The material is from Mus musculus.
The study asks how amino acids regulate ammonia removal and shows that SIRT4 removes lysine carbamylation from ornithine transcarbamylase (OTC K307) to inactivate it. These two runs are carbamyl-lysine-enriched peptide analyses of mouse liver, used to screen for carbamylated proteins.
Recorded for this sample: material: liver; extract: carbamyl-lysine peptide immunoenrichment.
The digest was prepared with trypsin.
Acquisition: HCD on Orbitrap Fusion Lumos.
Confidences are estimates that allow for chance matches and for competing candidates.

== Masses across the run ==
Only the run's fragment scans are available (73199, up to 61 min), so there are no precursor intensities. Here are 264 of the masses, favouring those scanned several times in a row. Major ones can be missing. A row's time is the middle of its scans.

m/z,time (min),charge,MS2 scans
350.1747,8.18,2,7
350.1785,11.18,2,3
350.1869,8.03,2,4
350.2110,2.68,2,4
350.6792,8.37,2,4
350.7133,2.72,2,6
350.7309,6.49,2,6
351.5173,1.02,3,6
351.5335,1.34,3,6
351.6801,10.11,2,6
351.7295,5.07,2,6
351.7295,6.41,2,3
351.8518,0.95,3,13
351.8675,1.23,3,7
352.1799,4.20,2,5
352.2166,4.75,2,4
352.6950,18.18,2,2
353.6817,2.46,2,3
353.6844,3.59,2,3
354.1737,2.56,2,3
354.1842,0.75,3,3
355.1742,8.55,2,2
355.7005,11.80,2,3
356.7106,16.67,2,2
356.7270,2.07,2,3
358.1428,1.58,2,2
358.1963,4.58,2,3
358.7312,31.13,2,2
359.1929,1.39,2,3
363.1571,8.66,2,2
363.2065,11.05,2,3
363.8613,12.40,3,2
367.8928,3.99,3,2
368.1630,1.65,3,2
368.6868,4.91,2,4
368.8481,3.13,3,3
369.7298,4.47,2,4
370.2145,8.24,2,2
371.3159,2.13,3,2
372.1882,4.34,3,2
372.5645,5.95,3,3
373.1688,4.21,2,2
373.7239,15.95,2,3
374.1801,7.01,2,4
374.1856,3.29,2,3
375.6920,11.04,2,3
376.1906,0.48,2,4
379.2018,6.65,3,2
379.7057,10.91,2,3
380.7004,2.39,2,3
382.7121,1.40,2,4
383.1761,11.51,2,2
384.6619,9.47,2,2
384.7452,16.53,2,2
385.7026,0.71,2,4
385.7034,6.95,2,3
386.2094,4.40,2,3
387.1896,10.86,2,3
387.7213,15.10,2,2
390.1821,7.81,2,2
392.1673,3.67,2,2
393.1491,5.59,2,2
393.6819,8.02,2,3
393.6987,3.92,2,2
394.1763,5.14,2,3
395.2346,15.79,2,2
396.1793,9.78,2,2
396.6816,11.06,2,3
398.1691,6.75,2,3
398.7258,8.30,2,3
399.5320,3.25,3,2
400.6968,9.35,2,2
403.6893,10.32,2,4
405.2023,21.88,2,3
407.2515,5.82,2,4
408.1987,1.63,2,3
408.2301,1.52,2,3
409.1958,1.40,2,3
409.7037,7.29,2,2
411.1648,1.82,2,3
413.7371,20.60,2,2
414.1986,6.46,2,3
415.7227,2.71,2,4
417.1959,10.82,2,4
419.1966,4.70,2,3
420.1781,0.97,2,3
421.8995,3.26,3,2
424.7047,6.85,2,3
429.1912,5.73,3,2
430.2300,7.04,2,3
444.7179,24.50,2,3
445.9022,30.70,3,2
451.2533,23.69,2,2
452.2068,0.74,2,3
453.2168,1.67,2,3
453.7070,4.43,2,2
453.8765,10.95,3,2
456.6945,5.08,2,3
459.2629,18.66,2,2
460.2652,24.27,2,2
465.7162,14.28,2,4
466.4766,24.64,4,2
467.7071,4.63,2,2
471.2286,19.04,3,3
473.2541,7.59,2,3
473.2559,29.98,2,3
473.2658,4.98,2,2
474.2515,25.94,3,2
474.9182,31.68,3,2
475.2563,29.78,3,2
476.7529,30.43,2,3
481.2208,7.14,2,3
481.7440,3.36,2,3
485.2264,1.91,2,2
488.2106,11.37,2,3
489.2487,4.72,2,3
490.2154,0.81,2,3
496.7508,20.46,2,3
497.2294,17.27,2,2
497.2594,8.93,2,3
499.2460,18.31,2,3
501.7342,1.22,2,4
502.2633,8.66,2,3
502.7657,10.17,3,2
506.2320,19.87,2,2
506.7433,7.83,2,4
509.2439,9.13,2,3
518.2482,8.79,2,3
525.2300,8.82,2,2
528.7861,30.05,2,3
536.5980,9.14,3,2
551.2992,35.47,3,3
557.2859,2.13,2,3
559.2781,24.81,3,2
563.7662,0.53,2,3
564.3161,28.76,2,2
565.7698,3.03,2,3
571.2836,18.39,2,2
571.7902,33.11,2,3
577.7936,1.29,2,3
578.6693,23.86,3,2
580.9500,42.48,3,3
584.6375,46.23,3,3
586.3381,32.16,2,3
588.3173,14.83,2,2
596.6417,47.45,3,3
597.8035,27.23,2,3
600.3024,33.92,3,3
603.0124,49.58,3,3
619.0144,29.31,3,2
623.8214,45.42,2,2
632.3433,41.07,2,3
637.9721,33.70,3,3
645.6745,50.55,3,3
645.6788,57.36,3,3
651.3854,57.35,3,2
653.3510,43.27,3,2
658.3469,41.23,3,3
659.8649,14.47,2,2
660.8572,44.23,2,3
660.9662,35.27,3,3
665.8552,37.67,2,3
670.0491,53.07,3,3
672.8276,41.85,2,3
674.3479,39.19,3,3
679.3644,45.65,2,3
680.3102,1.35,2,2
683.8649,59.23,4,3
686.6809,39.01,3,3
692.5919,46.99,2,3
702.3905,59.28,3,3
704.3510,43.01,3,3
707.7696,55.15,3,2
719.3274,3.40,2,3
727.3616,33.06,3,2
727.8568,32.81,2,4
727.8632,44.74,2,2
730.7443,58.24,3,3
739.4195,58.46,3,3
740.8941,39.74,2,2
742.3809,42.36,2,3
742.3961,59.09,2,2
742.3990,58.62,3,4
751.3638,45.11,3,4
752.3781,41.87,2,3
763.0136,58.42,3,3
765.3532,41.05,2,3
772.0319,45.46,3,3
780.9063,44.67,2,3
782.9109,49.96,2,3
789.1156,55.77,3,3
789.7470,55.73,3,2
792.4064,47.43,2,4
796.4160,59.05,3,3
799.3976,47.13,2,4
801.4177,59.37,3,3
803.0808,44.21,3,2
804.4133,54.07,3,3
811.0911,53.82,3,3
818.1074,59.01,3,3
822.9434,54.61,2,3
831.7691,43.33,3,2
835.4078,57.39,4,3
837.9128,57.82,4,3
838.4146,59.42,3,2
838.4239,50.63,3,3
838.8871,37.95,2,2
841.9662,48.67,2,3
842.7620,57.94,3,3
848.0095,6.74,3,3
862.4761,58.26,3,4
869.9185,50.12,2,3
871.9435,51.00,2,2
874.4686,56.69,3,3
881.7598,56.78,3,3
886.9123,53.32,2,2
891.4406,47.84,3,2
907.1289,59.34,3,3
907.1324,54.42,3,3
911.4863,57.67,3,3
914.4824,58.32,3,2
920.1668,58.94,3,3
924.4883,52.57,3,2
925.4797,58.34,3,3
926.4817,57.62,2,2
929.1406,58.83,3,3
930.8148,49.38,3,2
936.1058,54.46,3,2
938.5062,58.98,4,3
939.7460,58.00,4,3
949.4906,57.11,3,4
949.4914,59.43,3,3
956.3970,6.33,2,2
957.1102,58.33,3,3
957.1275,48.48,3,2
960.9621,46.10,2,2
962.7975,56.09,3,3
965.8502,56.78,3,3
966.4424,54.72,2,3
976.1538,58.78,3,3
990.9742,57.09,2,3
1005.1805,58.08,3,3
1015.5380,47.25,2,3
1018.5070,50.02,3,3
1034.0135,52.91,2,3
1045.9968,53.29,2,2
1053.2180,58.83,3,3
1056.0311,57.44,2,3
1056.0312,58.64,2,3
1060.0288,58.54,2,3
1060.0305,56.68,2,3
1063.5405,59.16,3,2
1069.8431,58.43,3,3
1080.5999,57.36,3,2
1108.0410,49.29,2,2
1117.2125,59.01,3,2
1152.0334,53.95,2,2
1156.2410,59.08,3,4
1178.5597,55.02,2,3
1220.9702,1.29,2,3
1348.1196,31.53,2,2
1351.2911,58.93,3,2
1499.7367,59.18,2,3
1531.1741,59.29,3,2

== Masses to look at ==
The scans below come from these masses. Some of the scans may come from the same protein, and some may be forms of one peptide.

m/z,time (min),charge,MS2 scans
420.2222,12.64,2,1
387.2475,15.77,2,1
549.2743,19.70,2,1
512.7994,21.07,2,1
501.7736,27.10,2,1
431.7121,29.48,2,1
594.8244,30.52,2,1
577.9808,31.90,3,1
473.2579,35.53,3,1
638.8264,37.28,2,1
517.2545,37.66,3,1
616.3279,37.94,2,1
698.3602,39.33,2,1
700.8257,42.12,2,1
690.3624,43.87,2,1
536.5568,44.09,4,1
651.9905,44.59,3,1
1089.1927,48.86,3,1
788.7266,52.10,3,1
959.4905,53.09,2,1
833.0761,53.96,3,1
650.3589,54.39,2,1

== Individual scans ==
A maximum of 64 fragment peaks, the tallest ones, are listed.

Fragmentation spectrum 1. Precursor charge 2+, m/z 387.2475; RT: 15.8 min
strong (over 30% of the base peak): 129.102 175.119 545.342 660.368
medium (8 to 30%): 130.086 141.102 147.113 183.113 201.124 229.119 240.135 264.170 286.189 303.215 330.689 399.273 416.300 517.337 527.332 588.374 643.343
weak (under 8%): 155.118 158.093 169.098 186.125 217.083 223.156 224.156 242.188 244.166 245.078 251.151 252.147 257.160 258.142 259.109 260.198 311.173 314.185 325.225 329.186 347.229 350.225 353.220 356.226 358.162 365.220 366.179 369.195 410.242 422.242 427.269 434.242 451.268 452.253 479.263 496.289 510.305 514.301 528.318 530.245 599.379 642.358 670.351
Possible identities:
1. KQVASIK: 45%
2. KQVASLK: 45%
Mass alone cannot separate the I and L versions.
What each peak is (first sequence):
| m/z | ion |
|---|---|
| 129.102 | y1-H2O |
| 130.086 | y1-NH3 |
| 147.113 | y1 |
| 201.124 | y4-NH3++ |
| 240.135 | b2-NH3 |
| 242.188 | y2-H2O |
| 257.160 | b2 |
| 260.198 | y2 |
| 347.229 | y3 |
| 356.226 | b3 |
| 399.273 | a4 |
| 410.242 | b4-NH3 |
| 427.269 | b4 |
| 496.289 | b5-H2O |
| 514.301 | b5 |
| 517.337 | y5 |

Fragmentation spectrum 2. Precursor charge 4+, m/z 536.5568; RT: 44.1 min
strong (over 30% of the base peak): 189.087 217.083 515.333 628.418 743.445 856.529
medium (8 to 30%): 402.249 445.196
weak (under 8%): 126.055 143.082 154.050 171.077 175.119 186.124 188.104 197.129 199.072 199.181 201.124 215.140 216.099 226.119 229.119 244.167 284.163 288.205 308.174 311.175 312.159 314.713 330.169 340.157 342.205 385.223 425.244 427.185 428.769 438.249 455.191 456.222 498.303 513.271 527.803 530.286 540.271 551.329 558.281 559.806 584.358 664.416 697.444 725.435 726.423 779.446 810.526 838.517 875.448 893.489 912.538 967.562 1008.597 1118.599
Possible identities:
1. NTILVK(+57.02)WLPQNDLLGHPK: 40%
What each peak is:
| m/z | ion |
|---|---|
| 188.104 | a2 |
| 199.072 | b2-NH3 |
| 216.099 | b2 |
| 244.167 | y2 |
| 311.175 | b3-H2O |
| 312.159 | b3-NH3 |
| 425.244 | b4-NH3 |
| 438.249 | y4 |
| 551.329 | y5 |
| 559.806 | y10++ |
| 664.416 | y6 |
| 779.446 | y7 |
| 893.489 | y8 |
| 912.538 | b7 |
| 1008.597 | b8-NH3 |
| 1118.599 | y10 |

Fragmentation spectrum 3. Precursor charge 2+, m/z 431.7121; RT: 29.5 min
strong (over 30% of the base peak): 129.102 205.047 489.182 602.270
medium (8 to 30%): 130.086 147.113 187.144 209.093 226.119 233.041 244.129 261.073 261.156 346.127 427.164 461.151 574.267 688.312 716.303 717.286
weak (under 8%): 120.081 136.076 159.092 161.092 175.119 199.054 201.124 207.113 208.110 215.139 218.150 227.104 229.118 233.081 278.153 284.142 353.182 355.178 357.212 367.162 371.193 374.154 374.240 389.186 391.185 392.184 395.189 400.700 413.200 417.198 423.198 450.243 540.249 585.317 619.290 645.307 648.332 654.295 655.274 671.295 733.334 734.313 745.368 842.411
Possible identities:
1. KDLDDEK: 45%
What each peak is:
| m/z | ion |
|---|---|
| 129.102 | y1-H2O |
| 130.086 | y1-NH3 |
| 147.113 | y1 |
| 201.124 | DL-CO internal |
| 226.119 | b2-H2O |
| 227.104 | b2-NH3 |
| 229.118 | DL internal |
| 244.129 | b2 |
| 357.212 | b3 |
| 374.154 | y3-NH3 |
| 391.185 | y3 |
| 423.198 | prec-NH3++ |
| 489.182 | y4-NH3 |
| 602.270 | y5-NH3 |
| 619.290 | y5 |
| 688.312 | a6 |
| 716.303 | b6 |
| 717.286 | y6-NH3 |
| 734.313 | y6 |

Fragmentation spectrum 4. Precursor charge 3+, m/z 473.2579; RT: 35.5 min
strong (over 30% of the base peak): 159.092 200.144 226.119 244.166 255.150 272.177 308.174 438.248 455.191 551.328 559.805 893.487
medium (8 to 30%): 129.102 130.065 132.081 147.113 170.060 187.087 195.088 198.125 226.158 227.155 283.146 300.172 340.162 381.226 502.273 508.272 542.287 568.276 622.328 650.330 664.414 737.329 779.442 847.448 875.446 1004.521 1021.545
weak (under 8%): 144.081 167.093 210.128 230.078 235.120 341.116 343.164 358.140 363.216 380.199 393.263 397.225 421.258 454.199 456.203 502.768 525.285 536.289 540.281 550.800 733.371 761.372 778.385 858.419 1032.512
Possible identities:
1. WLPQNDLLGHPK: 50%
2. WIPQNDLLGHPK: 50%
Mass alone cannot separate the I and L versions.
What each peak is (first sequence):
| m/z | ion |
|---|---|
| 129.102 | y1-H2O |
| 147.113 | y1 |
| 159.092 | Imm-W |
| 167.093 | GH-CO internal |
| 195.088 | GH internal |
| 198.125 | PQ-CO internal |
| 226.119 | PQ internal |
| 226.158 | y2-H2O |
| 230.078 | ND internal |
| 235.120 | HP internal |
| 244.166 | y2 |
| 272.177 | a2 |
| 300.172 | b2 |
| 308.174 | LGH internal |
| 340.162 | PQN internal |
| 343.164 | NDL internal |
| 358.140 | QND internal |
| 363.216 | y3-H2O |
| 381.226 | y3 |
| 397.225 | b3 |
| 421.258 | LLGH internal |
| 438.248 | y4 |
| 455.191 | PQND internal |
| 502.273 | y9-H2O++ |
| 502.768 | y9-NH3++ |
| 525.285 | b4 |
| 550.800 | y10-H2O++ |
| 551.328 | y5 |
| 559.805 | y10++ |
| 568.276 | PQNDL internal |
| 664.414 | y6 |
| 737.329 | b6-NH3 |
| 779.442 | y7 |
| 893.487 | y8 |
| 1004.521 | y9-NH3 |
| 1021.545 | y9 |

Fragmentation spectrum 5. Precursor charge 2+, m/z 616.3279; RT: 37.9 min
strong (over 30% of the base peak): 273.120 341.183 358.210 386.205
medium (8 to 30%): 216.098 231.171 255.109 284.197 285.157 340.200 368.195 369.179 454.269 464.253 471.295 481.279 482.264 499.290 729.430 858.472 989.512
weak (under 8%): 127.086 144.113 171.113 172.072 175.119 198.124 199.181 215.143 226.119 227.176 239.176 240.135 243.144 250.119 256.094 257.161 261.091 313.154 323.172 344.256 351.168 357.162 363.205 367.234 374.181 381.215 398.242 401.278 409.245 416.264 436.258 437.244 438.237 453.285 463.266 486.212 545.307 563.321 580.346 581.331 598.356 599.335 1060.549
Possible identities:
1. K(+43.01)AMEIAEALGR: 35%
What each peak is:
| m/z | ion |
|---|---|
| 144.113 | a1 |
| 175.119 | y1 |
| 226.119 | b2-NH3 |
| 243.144 | b2 |
| 357.162 | b3-NH3 |
| 374.181 | b3 |
| 416.264 | y4 |
| 545.307 | y5 |
| 729.430 | y7 |
| 858.472 | y8 |
| 989.512 | y9 |
| 1060.549 | y10 |

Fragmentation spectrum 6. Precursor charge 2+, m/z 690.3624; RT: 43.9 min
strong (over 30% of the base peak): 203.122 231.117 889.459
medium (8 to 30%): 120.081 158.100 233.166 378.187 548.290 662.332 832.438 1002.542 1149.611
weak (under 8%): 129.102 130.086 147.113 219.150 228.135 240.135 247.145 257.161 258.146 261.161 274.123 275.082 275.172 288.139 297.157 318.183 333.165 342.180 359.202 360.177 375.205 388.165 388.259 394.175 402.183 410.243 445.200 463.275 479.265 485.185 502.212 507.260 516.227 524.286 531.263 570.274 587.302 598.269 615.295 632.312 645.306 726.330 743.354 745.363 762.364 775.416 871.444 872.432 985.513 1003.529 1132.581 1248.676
Possible identities:
1. MVFIGGINC(+57.02)LQK: 99%
What each peak is:
| m/z | ion |
|---|---|
| 120.081 | Imm-F |
| 129.102 | y1-H2O |
| 130.086 | y1-NH3 |
| 147.113 | y1 |
| 203.122 | a2 |
| 219.150 | VF-CO internal |
| 228.135 | IN internal |
| 231.117 | b2 |
| 233.166 | FI-CO internal |
| 247.145 | VF internal |
| 257.161 | y2-H2O |
| 258.146 | y2-NH3 |
| 261.161 | FI internal |
| 274.123 | C(+57.02)L internal |
| 275.082 | NC(+57.02) internal |
| 275.172 | y2 |
| 318.183 | FIG internal |
| 342.180 | GGIN internal |
| 360.177 | b3-H2O |
| 375.205 | FIGG internal |
| 378.187 | b3 |
| 388.165 | INC(+57.02) internal |
| 388.259 | y3 |
| 402.183 | C(+57.02)LQ internal |
| 516.227 | NC(+57.02)LQ internal |
| 531.263 | y4-NH3 |
| 548.290 | b5 |
| 587.302 | b6-H2O |
| 645.306 | y5-NH3 |
| 662.332 | y5 |
| 775.416 | y6 |
| 832.438 | b8 |
| 872.432 | y8-NH3 |
| 889.459 | y8 |
| 985.513 | y9-NH3 |
| 1002.542 | y9 |
| 1132.581 | y10-NH3 |
| 1149.611 | y10 |
| 1248.676 | y11 |

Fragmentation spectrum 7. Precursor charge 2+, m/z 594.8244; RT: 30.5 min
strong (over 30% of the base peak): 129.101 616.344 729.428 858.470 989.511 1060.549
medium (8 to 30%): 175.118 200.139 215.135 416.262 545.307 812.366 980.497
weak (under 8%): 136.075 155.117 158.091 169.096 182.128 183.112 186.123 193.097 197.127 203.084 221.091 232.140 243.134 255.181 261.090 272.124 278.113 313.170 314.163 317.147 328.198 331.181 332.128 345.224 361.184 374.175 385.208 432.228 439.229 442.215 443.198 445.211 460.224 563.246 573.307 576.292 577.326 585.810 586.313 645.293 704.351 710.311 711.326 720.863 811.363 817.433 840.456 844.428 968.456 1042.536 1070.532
Possible identities:
1. KAMEIAEALGR: 99%
What each peak is:
| m/z | ion |
|---|---|
| 158.091 | y1-NH3 |
| 175.118 | y1 |
| 182.128 | b2-H2O |
| 183.112 | b2-NH3 |
| 200.139 | b2 |
| 203.084 | AM internal |
| 232.140 | y2 |
| 243.134 | EI internal |
| 261.090 | ME internal |
| 272.124 | AEA internal |
| 313.170 | b3-H2O |
| 314.163 | b6-NH3++ |
| 328.198 | y3-NH3 |
| 331.181 | b3 |
| 332.128 | AME internal |
| 345.224 | y3 |
| 374.175 | MEI internal |
| 385.208 | IAEA internal |
| 416.262 | y4 |
| 432.228 | a4 |
| 442.215 | b4-H2O |
| 443.198 | b4-NH3 |
| 445.211 | AMEI internal |
| 460.224 | b4 |
| 545.307 | y5 |
| 573.307 | b5 |
| 586.313 | prec-NH3++ |
| 616.344 | y6 |
| 729.428 | y7 |
| 840.456 | y8-H2O |
| 844.428 | b8 |
| 858.470 | y8 |
| 989.511 | y9 |
| 1042.536 | y10-H2O |
| 1060.549 | y10 |

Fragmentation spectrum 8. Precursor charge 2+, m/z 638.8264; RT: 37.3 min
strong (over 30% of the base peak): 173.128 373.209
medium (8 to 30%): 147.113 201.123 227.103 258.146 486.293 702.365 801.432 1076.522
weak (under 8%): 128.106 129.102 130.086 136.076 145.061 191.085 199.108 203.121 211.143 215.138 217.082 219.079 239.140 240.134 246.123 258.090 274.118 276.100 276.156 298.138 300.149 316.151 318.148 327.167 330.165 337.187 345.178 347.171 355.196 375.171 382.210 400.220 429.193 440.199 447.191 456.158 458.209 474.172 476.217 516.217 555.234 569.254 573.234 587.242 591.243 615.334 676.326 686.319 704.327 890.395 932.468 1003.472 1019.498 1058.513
Possible identities:
1. SLGSMVSEIPEK: 99%
What each peak is:
| m/z | ion |
|---|---|
| 129.102 | y1-H2O |
| 130.086 | y1-NH3 |
| 145.061 | GS internal |
| 147.113 | y1 |
| 173.128 | a2 |
| 191.085 | SM-CO internal |
| 199.108 | PE-CO internal |
| 201.123 | b2 |
| 211.143 | IP internal |
| 217.082 | SE internal |
| 219.079 | SM internal |
| 227.103 | PE internal |
| 240.134 | b3-H2O |
| 258.090 | GSM-H2O internal |
| 258.146 | b3 |
| 276.100 | GSM internal |
| 276.156 | y2 |
| 298.138 | VSE-H2O internal |
| 316.151 | VSE internal |
| 318.148 | SMV internal |
| 327.167 | b4-H2O |
| 330.165 | SEI internal |
| 345.178 | b4 |
| 355.196 | y3-H2O |
| 373.209 | y3 |
| 375.171 | GSMV internal |
| 447.191 | MVSE internal |
| 458.209 | b5-H2O |
| 476.217 | b5 |
| 486.293 | y4 |
| 615.334 | y5 |
| 702.365 | y6 |
| 801.432 | y7 |
| 932.468 | y8 |
| 1019.498 | y9 |
| 1058.513 | y10-H2O |
| 1076.522 | y10 |

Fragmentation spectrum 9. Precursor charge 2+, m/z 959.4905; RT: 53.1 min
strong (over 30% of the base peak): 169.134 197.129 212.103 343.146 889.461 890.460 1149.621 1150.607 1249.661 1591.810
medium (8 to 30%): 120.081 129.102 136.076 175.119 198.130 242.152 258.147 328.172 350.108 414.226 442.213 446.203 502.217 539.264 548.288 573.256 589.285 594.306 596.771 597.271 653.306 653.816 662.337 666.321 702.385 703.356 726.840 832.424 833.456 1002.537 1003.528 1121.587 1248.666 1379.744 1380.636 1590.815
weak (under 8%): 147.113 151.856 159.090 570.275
Compared with scan 6, this peptide measures about 538.26 Da heavier. Shared peaks include that scan's y1, y5, y8, y9, y10 and y11.
Possible identities:
1. PVMPNMVFIGGINC(+57.02)LQK: 99%
What each peak is:
| m/z | ion |
|---|---|
| 120.081 | Imm-F |
| 129.102 | y1-H2O |
| 147.113 | y1 |
| 169.134 | a2 |
| 197.129 | b2 |
| 198.130 | b2 13C |
| 212.103 | PN internal |
| 242.152 | LQ internal |
| 258.147 | y2-NH3 |
| 328.172 | b3 |
| 343.146 | MPN internal |
| 442.213 | VMPN internal |
| 539.264 | b5 |
| 548.288 | y4 |
| 589.285 | PNMVF internal |
| 662.337 | y5 |
| 832.424 | y7 |
| 889.461 | y8 |
| 890.460 | y8 13C |
| 1002.537 | y9 |
| 1149.621 | y10 |
| 1248.666 | y11 |
| 1379.744 | y12 |
| 1590.815 | y14 |

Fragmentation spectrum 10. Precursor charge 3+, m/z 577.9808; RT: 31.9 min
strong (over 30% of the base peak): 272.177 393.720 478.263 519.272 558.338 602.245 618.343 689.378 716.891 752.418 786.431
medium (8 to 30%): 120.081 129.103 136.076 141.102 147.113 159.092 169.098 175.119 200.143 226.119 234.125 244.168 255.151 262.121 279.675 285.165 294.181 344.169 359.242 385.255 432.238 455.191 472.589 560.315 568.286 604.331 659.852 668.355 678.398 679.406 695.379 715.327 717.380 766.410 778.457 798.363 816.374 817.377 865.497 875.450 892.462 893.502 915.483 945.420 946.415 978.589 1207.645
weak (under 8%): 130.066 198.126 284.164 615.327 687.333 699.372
Possible identities:
1. WLPQNDLLGHPK(+57.02)TR: 55%
2. WIPQNDLLGHPK(+57.02)TR: 15%
Mass alone cannot separate the I and L versions.
What each peak is (first sequence):
| m/z | ion |
|---|---|
| 159.092 | Imm-W |
| 175.119 | y1 |
| 272.177 | a2 |
| 279.675 | y4++ |
| 455.191 | PQND internal |
| 478.263 | y12+++ |
| 558.338 | y4 |
| 604.331 | y10++ |
| 659.852 | y11-NH3++ |
| 668.355 | y11++ |
| 716.891 | y12++ |
| 752.418 | y6 |
| 865.497 | y7 |
| 978.589 | y8 |
| 1207.645 | y10 |

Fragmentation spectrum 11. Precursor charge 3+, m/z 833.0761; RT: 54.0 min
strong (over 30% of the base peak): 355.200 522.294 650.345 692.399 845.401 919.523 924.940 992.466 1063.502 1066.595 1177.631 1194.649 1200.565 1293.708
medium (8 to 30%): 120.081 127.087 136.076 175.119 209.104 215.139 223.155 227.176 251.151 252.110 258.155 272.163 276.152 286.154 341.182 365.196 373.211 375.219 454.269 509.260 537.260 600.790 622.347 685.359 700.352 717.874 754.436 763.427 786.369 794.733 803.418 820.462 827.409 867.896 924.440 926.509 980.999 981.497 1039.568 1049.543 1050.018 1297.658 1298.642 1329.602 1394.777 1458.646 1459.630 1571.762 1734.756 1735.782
Possible identities:
1. VWNHLIYIEEHAFC(+57.02)SYFLR: 99%
What each peak is:
| m/z | ion |
|---|---|
| 120.081 | Imm-F |
| 136.076 | Imm-Y |
| 175.119 | y1 |
| 209.104 | HA internal |
| 223.155 | HL-CO internal |
| 227.176 | LI internal |
| 251.151 | HL internal |
| 252.110 | NH internal |
| 258.155 | a2 |
| 286.154 | b2 |
| 365.196 | NHL internal |
| 373.211 | b6-H2O++ |
| 509.260 | a4 |
| 537.260 | b4 |
| 600.790 | y9++ |
| 622.347 | a5 |
| 650.345 | b5 |
| 685.359 | y5 |
| 717.874 | b11++ |
| 763.427 | b6 |
| 786.369 | y12++ |
| 827.409 | prec-NH3+++ |
| 845.401 | y6 |
| 867.896 | y13++ |
| 924.440 | y14++ |
| 924.940 | y14++ 13C |
| 980.999 | y15++ |
| 981.497 | y15++ 13C |
| 992.466 | y7 |
| 1039.568 | b8 |
| 1063.502 | y8 |
| 1200.565 | y9 |
| 1297.658 | b10 |
| 1329.602 | y10 |
| 1458.646 | y11 |
Another precursor seems to contribute: SALTVQFVQGIFVEK, 2+, precursor 833.47. Ions: b3 272.163, y4 522.294, y6 692.399, y7 820.462, y8 919.523, y9 1066.595, y10 1194.649, y12 1394.777

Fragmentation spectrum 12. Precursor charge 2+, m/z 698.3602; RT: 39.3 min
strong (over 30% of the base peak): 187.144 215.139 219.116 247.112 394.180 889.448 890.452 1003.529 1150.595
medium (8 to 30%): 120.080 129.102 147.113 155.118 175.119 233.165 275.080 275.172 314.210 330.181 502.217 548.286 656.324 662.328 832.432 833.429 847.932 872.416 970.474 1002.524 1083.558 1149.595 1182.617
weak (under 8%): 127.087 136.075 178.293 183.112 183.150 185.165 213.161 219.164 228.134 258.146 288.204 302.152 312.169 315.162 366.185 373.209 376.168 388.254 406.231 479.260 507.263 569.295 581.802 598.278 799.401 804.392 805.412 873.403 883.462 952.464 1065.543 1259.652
Against scan 6, this peptide measures about 16.00 Da heavier. The peaks in common include scan 6's y1, y2, y3, y5, y8, y9 and y10. Shifted by that mass: that scan's b2 to 247.112, b3 to 394.180.
Possible identities:
1. M(+15.99)VFIGGINC(+57.02)LQK: 99%
What each peak is:
| m/z | ion |
|---|---|
| 120.080 | Imm-F |
| 129.102 | y1-H2O |
| 147.113 | y1 |
| 183.112 | b2-CH4SO |
| 219.116 | a2 |
| 228.134 | IN internal |
| 247.112 | b2 |
| 258.146 | y2-NH3 |
| 275.080 | NC(+57.02) internal |
| 275.172 | y2 |
| 330.181 | b3-CH4SO |
| 366.185 | a3 |
| 376.168 | b3-H2O |
| 388.254 | y3 |
| 394.180 | b3 |
| 507.263 | b4 |
| 548.286 | y4 |
| 662.328 | y5 |
| 832.432 | y7 |
| 872.416 | y8-NH3 |
| 889.448 | y8 |
| 1002.524 | y9 |
| 1149.595 | y10 |

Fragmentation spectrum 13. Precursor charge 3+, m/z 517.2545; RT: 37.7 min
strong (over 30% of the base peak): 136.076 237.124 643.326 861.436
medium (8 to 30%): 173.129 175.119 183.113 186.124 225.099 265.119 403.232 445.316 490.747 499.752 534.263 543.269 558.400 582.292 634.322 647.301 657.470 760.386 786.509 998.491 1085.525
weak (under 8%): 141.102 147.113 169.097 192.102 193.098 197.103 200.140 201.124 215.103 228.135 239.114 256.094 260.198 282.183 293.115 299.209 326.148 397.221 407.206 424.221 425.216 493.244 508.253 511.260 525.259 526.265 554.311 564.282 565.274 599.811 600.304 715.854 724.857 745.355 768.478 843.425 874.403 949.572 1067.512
Possible identities:
1. TYSISHTLEDLDR: 99%
What each peak is:
| m/z | ion |
|---|---|
| 136.076 | Imm-Y |
| 173.129 | SI-CO internal |
| 175.119 | y1 |
| 183.113 | SI-H2O internal |
| 197.103 | SH-CO internal |
| 201.124 | SI internal |
| 225.099 | SH internal |
| 237.124 | a2 |
| 239.114 | HT internal |
| 265.119 | b2 |
| 326.148 | SHT internal |
| 403.232 | y3 |
| 425.216 | SISH internal |
| 490.747 | y8-H2O++ |
| 499.752 | y8++ |
| 534.263 | b5-H2O |
| 543.269 | y9++ |
| 599.811 | y10++ |
| 634.322 | y11-H2O++ |
| 643.326 | y11++ |
| 647.301 | y5 |
| 715.854 | y12-H2O++ |
| 724.857 | y12++ |
| 760.386 | y6 |
| 843.425 | y7-H2O |
| 861.436 | y7 |
| 998.491 | y8 |
| 1067.512 | y9-H2O |
| 1085.525 | y9 |

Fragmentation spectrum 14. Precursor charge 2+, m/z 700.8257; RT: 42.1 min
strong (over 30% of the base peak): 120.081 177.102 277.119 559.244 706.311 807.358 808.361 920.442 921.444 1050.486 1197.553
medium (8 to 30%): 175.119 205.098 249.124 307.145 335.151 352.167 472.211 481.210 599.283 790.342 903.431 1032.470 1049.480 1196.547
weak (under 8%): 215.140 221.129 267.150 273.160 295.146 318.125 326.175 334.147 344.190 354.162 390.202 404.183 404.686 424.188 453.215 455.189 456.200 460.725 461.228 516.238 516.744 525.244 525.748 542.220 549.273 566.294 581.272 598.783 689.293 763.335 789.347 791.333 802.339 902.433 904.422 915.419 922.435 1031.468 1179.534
Possible identities:
1. GFFELTFSHC(+57.02)R: 99%
What each peak is:
| m/z | ion |
|---|---|
| 120.081 | Imm-F |
| 175.119 | y1 |
| 177.102 | a2 |
| 205.098 | b2 |
| 215.140 | LT internal |
| 221.129 | TF-CO internal |
| 249.124 | TF internal |
| 267.150 | FF-CO internal |
| 277.119 | FE internal |
| 295.146 | FF internal |
| 318.125 | y2-NH3 |
| 335.151 | y2 |
| 352.167 | b3 |
| 390.202 | FEL internal |
| 404.183 | y6++ |
| 424.188 | FFE internal |
| 453.215 | a4 |
| 455.189 | y3-NH3 |
| 460.725 | y7++ |
| 472.211 | y3 |
| 481.210 | b4 |
| 516.238 | y8-H2O++ |
| 525.244 | y8++ |
| 525.748 | y8++ 13C |
| 542.220 | y4-NH3 |
| 559.244 | y4 |
| 598.783 | y9++ |
| 706.311 | y5 |
| 789.347 | y6-H2O |
| 807.358 | y6 |
| 902.433 | y7-H2O |
| 920.442 | y7 |
| 1031.468 | y8-H2O |
| 1032.470 | y8-NH3 |
| 1049.480 | y8 |
| 1179.534 | y9-NH3 |
| 1196.547 | y9 |

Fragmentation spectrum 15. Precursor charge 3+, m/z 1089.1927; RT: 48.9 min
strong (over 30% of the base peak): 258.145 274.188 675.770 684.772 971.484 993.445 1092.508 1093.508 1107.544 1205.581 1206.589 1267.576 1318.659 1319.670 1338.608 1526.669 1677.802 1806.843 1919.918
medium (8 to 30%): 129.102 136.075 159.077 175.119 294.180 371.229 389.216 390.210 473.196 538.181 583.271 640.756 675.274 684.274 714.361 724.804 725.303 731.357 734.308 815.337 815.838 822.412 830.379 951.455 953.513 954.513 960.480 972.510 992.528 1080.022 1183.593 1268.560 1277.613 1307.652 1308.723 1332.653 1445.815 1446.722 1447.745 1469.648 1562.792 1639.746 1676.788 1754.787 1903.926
Possible identities: not identified

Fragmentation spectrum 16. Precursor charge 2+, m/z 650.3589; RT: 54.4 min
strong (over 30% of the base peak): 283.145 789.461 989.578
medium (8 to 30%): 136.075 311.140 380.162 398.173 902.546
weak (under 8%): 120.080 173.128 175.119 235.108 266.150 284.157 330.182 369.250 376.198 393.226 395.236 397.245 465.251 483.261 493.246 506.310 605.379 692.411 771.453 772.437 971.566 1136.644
Possible identities:
1. YFSLPSVIFAR: 99%
What each peak is:
| m/z | ion |
|---|---|
| 120.080 | Imm-F |
| 136.075 | Imm-Y |
| 175.119 | y1 |
| 235.108 | FS internal |
| 283.145 | a2 |
| 311.140 | b2 |
| 376.198 | y3-NH3 |
| 380.162 | b3-H2O |
| 393.226 | y3 |
| 395.236 | y7++ |
| 397.245 | LPSV internal |
| 398.173 | b3 |
| 493.246 | b4-H2O |
| 506.310 | y4 |
| 605.379 | y5 |
| 692.411 | y6 |
| 771.453 | y7-H2O |
| 772.437 | y7-NH3 |
| 789.461 | y7 |
| 902.546 | y8 |
| 971.566 | y9-H2O |
| 989.578 | y9 |
| 1136.644 | y10 |

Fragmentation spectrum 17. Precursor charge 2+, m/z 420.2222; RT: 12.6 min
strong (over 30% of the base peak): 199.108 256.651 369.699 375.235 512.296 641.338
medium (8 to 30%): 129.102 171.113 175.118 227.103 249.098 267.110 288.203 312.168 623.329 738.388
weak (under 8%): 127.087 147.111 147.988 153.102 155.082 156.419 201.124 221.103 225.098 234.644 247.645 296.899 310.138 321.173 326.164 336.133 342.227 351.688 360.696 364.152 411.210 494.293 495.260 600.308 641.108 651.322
Possible identities:
1. TPEHSIR: 99%
What each peak is:
| m/z | ion |
|---|---|
| 171.113 | a2 |
| 175.118 | y1 |
| 199.108 | b2 |
| 201.124 | SI internal |
| 225.098 | HS internal |
| 227.103 | PE internal |
| 247.645 | y4-H2O++ |
| 249.098 | EH-H2O internal |
| 256.651 | y4++ |
| 267.110 | EH internal |
| 288.203 | y2 |
| 310.138 | b3-H2O |
| 312.168 | y5-H2O++ |
| 321.173 | y5++ |
| 360.696 | y6-H2O++ |
| 369.699 | y6++ |
| 375.235 | y3 |
| 512.296 | y4 |
| 623.329 | y5-H2O |
| 641.338 | y5 |
| 738.388 | y6 |

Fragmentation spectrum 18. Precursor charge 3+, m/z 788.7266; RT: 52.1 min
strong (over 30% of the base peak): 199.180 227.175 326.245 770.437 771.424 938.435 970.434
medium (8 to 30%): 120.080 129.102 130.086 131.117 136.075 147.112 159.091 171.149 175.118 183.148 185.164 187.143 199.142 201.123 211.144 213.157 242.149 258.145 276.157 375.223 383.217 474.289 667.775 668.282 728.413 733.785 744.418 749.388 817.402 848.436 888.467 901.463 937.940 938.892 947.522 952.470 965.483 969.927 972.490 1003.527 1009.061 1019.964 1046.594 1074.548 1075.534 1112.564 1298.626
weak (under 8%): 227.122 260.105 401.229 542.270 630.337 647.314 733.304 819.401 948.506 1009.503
Possible identities:
1. LLVVPM(+15.99)DGSHWFTMQMVVEK selected as M+1: 75%
2. LLVVP(+15.99)MDGSHWFTMQMVVEK selected as M+1: 20%
Same sequence; the site is what is uncertain.
What each peak is (first sequence):
| m/z | ion |
|---|---|
| 120.080 | Imm-F |
| 129.102 | y1-H2O |
| 130.086 | y1-NH3 |
| 147.112 | y1 |
| 159.091 | Imm-W |
| 199.180 | a2 |
| 227.175 | b2 |
| 258.145 | y2-H2O |
| 276.157 | y2 |
| 326.245 | b3 |
| 375.223 | y3 |
| 474.289 | y4 |
| 965.483 | y8 |
| 969.927 | y16++ |
| 970.434 | y16++ 13C |
| 1112.564 | y9 |
| 1298.626 | y10 |

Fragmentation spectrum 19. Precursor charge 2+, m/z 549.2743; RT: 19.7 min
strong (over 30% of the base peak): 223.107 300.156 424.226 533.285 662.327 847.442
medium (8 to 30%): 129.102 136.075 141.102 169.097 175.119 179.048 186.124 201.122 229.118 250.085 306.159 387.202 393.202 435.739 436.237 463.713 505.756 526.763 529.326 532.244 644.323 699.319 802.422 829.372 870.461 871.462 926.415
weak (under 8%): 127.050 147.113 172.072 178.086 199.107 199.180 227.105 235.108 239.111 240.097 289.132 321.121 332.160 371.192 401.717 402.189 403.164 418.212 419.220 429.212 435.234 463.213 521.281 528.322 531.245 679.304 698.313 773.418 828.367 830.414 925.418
Possible identities:
1. SYK(+57.02)ENIMR: 75%
What each peak is:
| m/z | ion |
|---|---|
| 136.075 | Imm-Y |
| 175.119 | y1 |
| 223.107 | a2 |
| 289.132 | y2-NH3 |
| 306.159 | y2 |
| 418.212 | b3-H2O |
| 424.226 | y6++ |
| 429.212 | K(+57.02)EN internal |
| 505.756 | y7++ |
| 533.285 | y4 |
| 644.323 | y5-H2O |
| 662.327 | y5 |
| 679.304 | b5 |
| 830.414 | y6-NH3 |
| 847.442 | y6 |

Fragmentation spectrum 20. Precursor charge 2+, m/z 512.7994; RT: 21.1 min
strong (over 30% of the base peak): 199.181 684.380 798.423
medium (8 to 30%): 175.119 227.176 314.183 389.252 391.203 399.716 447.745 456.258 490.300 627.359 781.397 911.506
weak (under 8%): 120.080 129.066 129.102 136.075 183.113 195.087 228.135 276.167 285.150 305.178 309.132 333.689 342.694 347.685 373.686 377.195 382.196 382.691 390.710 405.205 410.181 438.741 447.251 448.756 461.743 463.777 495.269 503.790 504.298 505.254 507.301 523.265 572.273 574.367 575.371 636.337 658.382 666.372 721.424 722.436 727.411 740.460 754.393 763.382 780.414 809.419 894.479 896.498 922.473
Possible identities:
1. ILNGHTLTR: 99%
What each peak is:
| m/z | ion |
|---|---|
| 175.119 | y1 |
| 195.087 | GH internal |
| 199.181 | a2 |
| 227.176 | b2 |
| 228.135 | LN internal |
| 276.167 | y2 |
| 305.178 | y5-H2O++ |
| 309.132 | NGH internal |
| 314.183 | y5++ |
| 333.689 | y6-H2O++ |
| 342.694 | y6++ |
| 389.252 | y3 |
| 390.710 | y7-H2O++ |
| 391.203 | y7-NH3++ |
| 399.716 | y7++ |
| 410.181 | NGHT internal |
| 447.251 | y8-H2O++ |
| 447.745 | y8-NH3++ |
| 456.258 | y8++ |
| 490.300 | y4 |
| 503.790 | prec-H2O++ |
| 627.359 | y5 |
| 666.372 | y6-H2O |
| 684.380 | y6 |
| 780.414 | y7-H2O |
| 781.397 | y7-NH3 |
| 798.423 | y7 |
| 894.479 | y8-NH3 |
| 911.506 | y8 |

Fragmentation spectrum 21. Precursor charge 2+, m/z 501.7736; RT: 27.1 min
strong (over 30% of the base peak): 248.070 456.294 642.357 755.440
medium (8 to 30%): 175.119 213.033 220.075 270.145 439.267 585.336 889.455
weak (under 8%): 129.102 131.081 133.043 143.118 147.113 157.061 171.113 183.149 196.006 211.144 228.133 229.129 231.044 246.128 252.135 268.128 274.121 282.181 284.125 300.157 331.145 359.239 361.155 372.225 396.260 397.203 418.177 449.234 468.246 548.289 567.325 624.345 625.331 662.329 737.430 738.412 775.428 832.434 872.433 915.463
Compared with scan 6, the neutral mass is about 377.18 Da lighter. Recurring here: that scan's y1, y5 and y8. Shifted by that mass: scan 6's b5 to 171.113 (b2 here).
Possible identities:
1. IGGINC(+57.02)LQK: 85%
What each peak is:
| m/z | ion |
|---|---|
| 129.102 | y1-H2O |
| 133.043 | Imm-C(cam) |
| 143.118 | a2 |
| 147.113 | y1 |
| 171.113 | b2 |
| 228.133 | b3 |
| 548.289 | y4 |
| 662.329 | y5 |
| 832.434 | y7 |
| 872.433 | y8-NH3 |
| 889.455 | y8 |

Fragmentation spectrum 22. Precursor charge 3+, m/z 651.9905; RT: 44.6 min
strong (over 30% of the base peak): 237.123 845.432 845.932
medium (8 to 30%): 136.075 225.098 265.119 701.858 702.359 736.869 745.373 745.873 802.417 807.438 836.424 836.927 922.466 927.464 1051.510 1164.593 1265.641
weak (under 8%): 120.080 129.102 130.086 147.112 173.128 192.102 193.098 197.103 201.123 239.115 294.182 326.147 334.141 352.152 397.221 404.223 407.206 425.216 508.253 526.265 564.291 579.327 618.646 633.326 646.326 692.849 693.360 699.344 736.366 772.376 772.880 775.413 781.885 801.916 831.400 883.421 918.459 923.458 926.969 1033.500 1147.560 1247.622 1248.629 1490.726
Compared with scan 13, the neutral mass is about 404.21 Da heavier. Recurring here: that scan's b2. Shifted by that mass: that scan's y1 to 579.327 (y4 here), y3 to 807.438 (y6 here), y5 to 1051.510 (y8 here), y6 to 1164.593 (y9 here), y7 to 1265.641 (y10 here).
Possible identities:
1. TYSISHTLEDLDREFK: 99%
What each peak is:
| m/z | ion |
|---|---|
| 120.080 | Imm-F |
| 129.102 | y1-H2O |
| 130.086 | y1-NH3 |
| 136.075 | Imm-Y |
| 147.112 | y1 |
| 173.128 | SI-CO internal |
| 197.103 | SH-CO internal |
| 201.123 | SI internal |
| 225.098 | SH internal |
| 237.123 | a2 |
| 239.115 | HT internal |
| 265.119 | b2 |
| 294.182 | y2 |
| 326.147 | SHT internal |
| 334.141 | b3-H2O |
| 352.152 | b3 |
| 404.223 | y6++ |
| 425.216 | SISH internal |
| 526.265 | y8++ |
| 579.327 | y4 |
| 633.326 | y10++ |
| 692.849 | y11-H2O++ |
| 701.858 | y11++ |
| 702.359 | y11++ 13C |
| 736.366 | y12-H2O++ |
| 736.869 | y12-H2O++ 13C |
| 745.373 | y12++ |
| 745.873 | y12++ 13C |
| 801.916 | y13++ |
| 807.438 | y6 |
| 836.424 | y14-H2O++ |
| 845.432 | y14++ |
| 845.932 | y14++ 13C |
| 918.459 | y15-NH3++ |
| 922.466 | y7 |
| 926.969 | y15++ |
| 1033.500 | y8-H2O |
| 1051.510 | y8 |
| 1147.560 | y9-NH3 |
| 1164.593 | y9 |
| 1247.622 | y10-H2O |
| 1248.629 | y10-NH3 |
| 1265.641 | y10 |

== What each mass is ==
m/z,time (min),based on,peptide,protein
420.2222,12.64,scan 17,TPEHSIR,Ugt1a9
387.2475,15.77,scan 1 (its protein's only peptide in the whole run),KQVASIK (I or L uncertain),Lama1 (or a close relative) (rests on one peptide)
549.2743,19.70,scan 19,SYK(+57.02)ENIMR (uncertain),"Ugt1a9 (or a close relative), if the peptide is right"
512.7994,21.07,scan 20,ILNGHTLTR,Letm1
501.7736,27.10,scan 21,IGGINC(+57.02)LQK,Ugt1a9 (or a close relative)
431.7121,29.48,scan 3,KDLDDEK (only a guess),-
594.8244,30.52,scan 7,KAMEIAEALGR,Ugt1a9 (or a close relative)
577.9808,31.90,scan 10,WLPQNDLLGHPK(+57.02)TR (uncertain),"Ugt1a9 (or a close relative), if the peptide is right"
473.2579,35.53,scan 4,WLPQNDLLGHPK (I or L uncertain),Ugt1a9 (or a close relative)
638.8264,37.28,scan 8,SLGSMVSEIPEK,Ugt1a9 (or a close relative)
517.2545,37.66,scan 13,TYSISHTLEDLDR,Ugt1a9
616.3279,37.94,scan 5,K(+43.01)AMEIAEALGR (only a guess),"Ugt1a9 (or a close relative), if the peptide is right"
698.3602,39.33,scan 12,M(+15.99)VFIGGINC(+57.02)LQK,Ugt1a9 (or a close relative)
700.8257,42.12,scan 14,GFFELTFSHC(+57.02)R,Ugt1a9
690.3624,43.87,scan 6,MVFIGGINC(+57.02)LQK,Ugt1a9 (or a close relative)
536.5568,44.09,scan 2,NTILVK(+57.02)WLPQNDLLGHPK (only a guess),"Ugt1a9 (or a close relative), if the peptide is right"
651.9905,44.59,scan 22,TYSISHTLEDLDREFK,Ugt1a9
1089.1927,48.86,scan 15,unknown,-
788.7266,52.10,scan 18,LLVVPM(+15.99)DGSHWFTMQMVVEK selected as M+1 (site uncertain),Ugt1a9
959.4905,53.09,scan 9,PVMPNMVFIGGINC(+57.02)LQK,Ugt1a9
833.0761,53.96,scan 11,VWNHLIYIEEHAFC(+57.02)SYFLR,Ugt1a9
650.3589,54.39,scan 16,YFSLPSVIFAR,Ugt1a9

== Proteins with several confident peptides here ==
- Scans 4, 6, 7, 8, 9, 11, 12, 13, 14, 16, 17, 18, 21 and 22: 13 peptides of UDP-glucuronosyltransferase 1A9 (Ugt1a9, Q62452). These scans cover residues 26-45, 74-89, 98-104, 113-123, 158-168, 205-223, 262-278, 301-323 and 349-360 of its 528 residues. 5 of the peptides could also come from a close relative. Scans 2, 5, 10 and 19 may belong here too.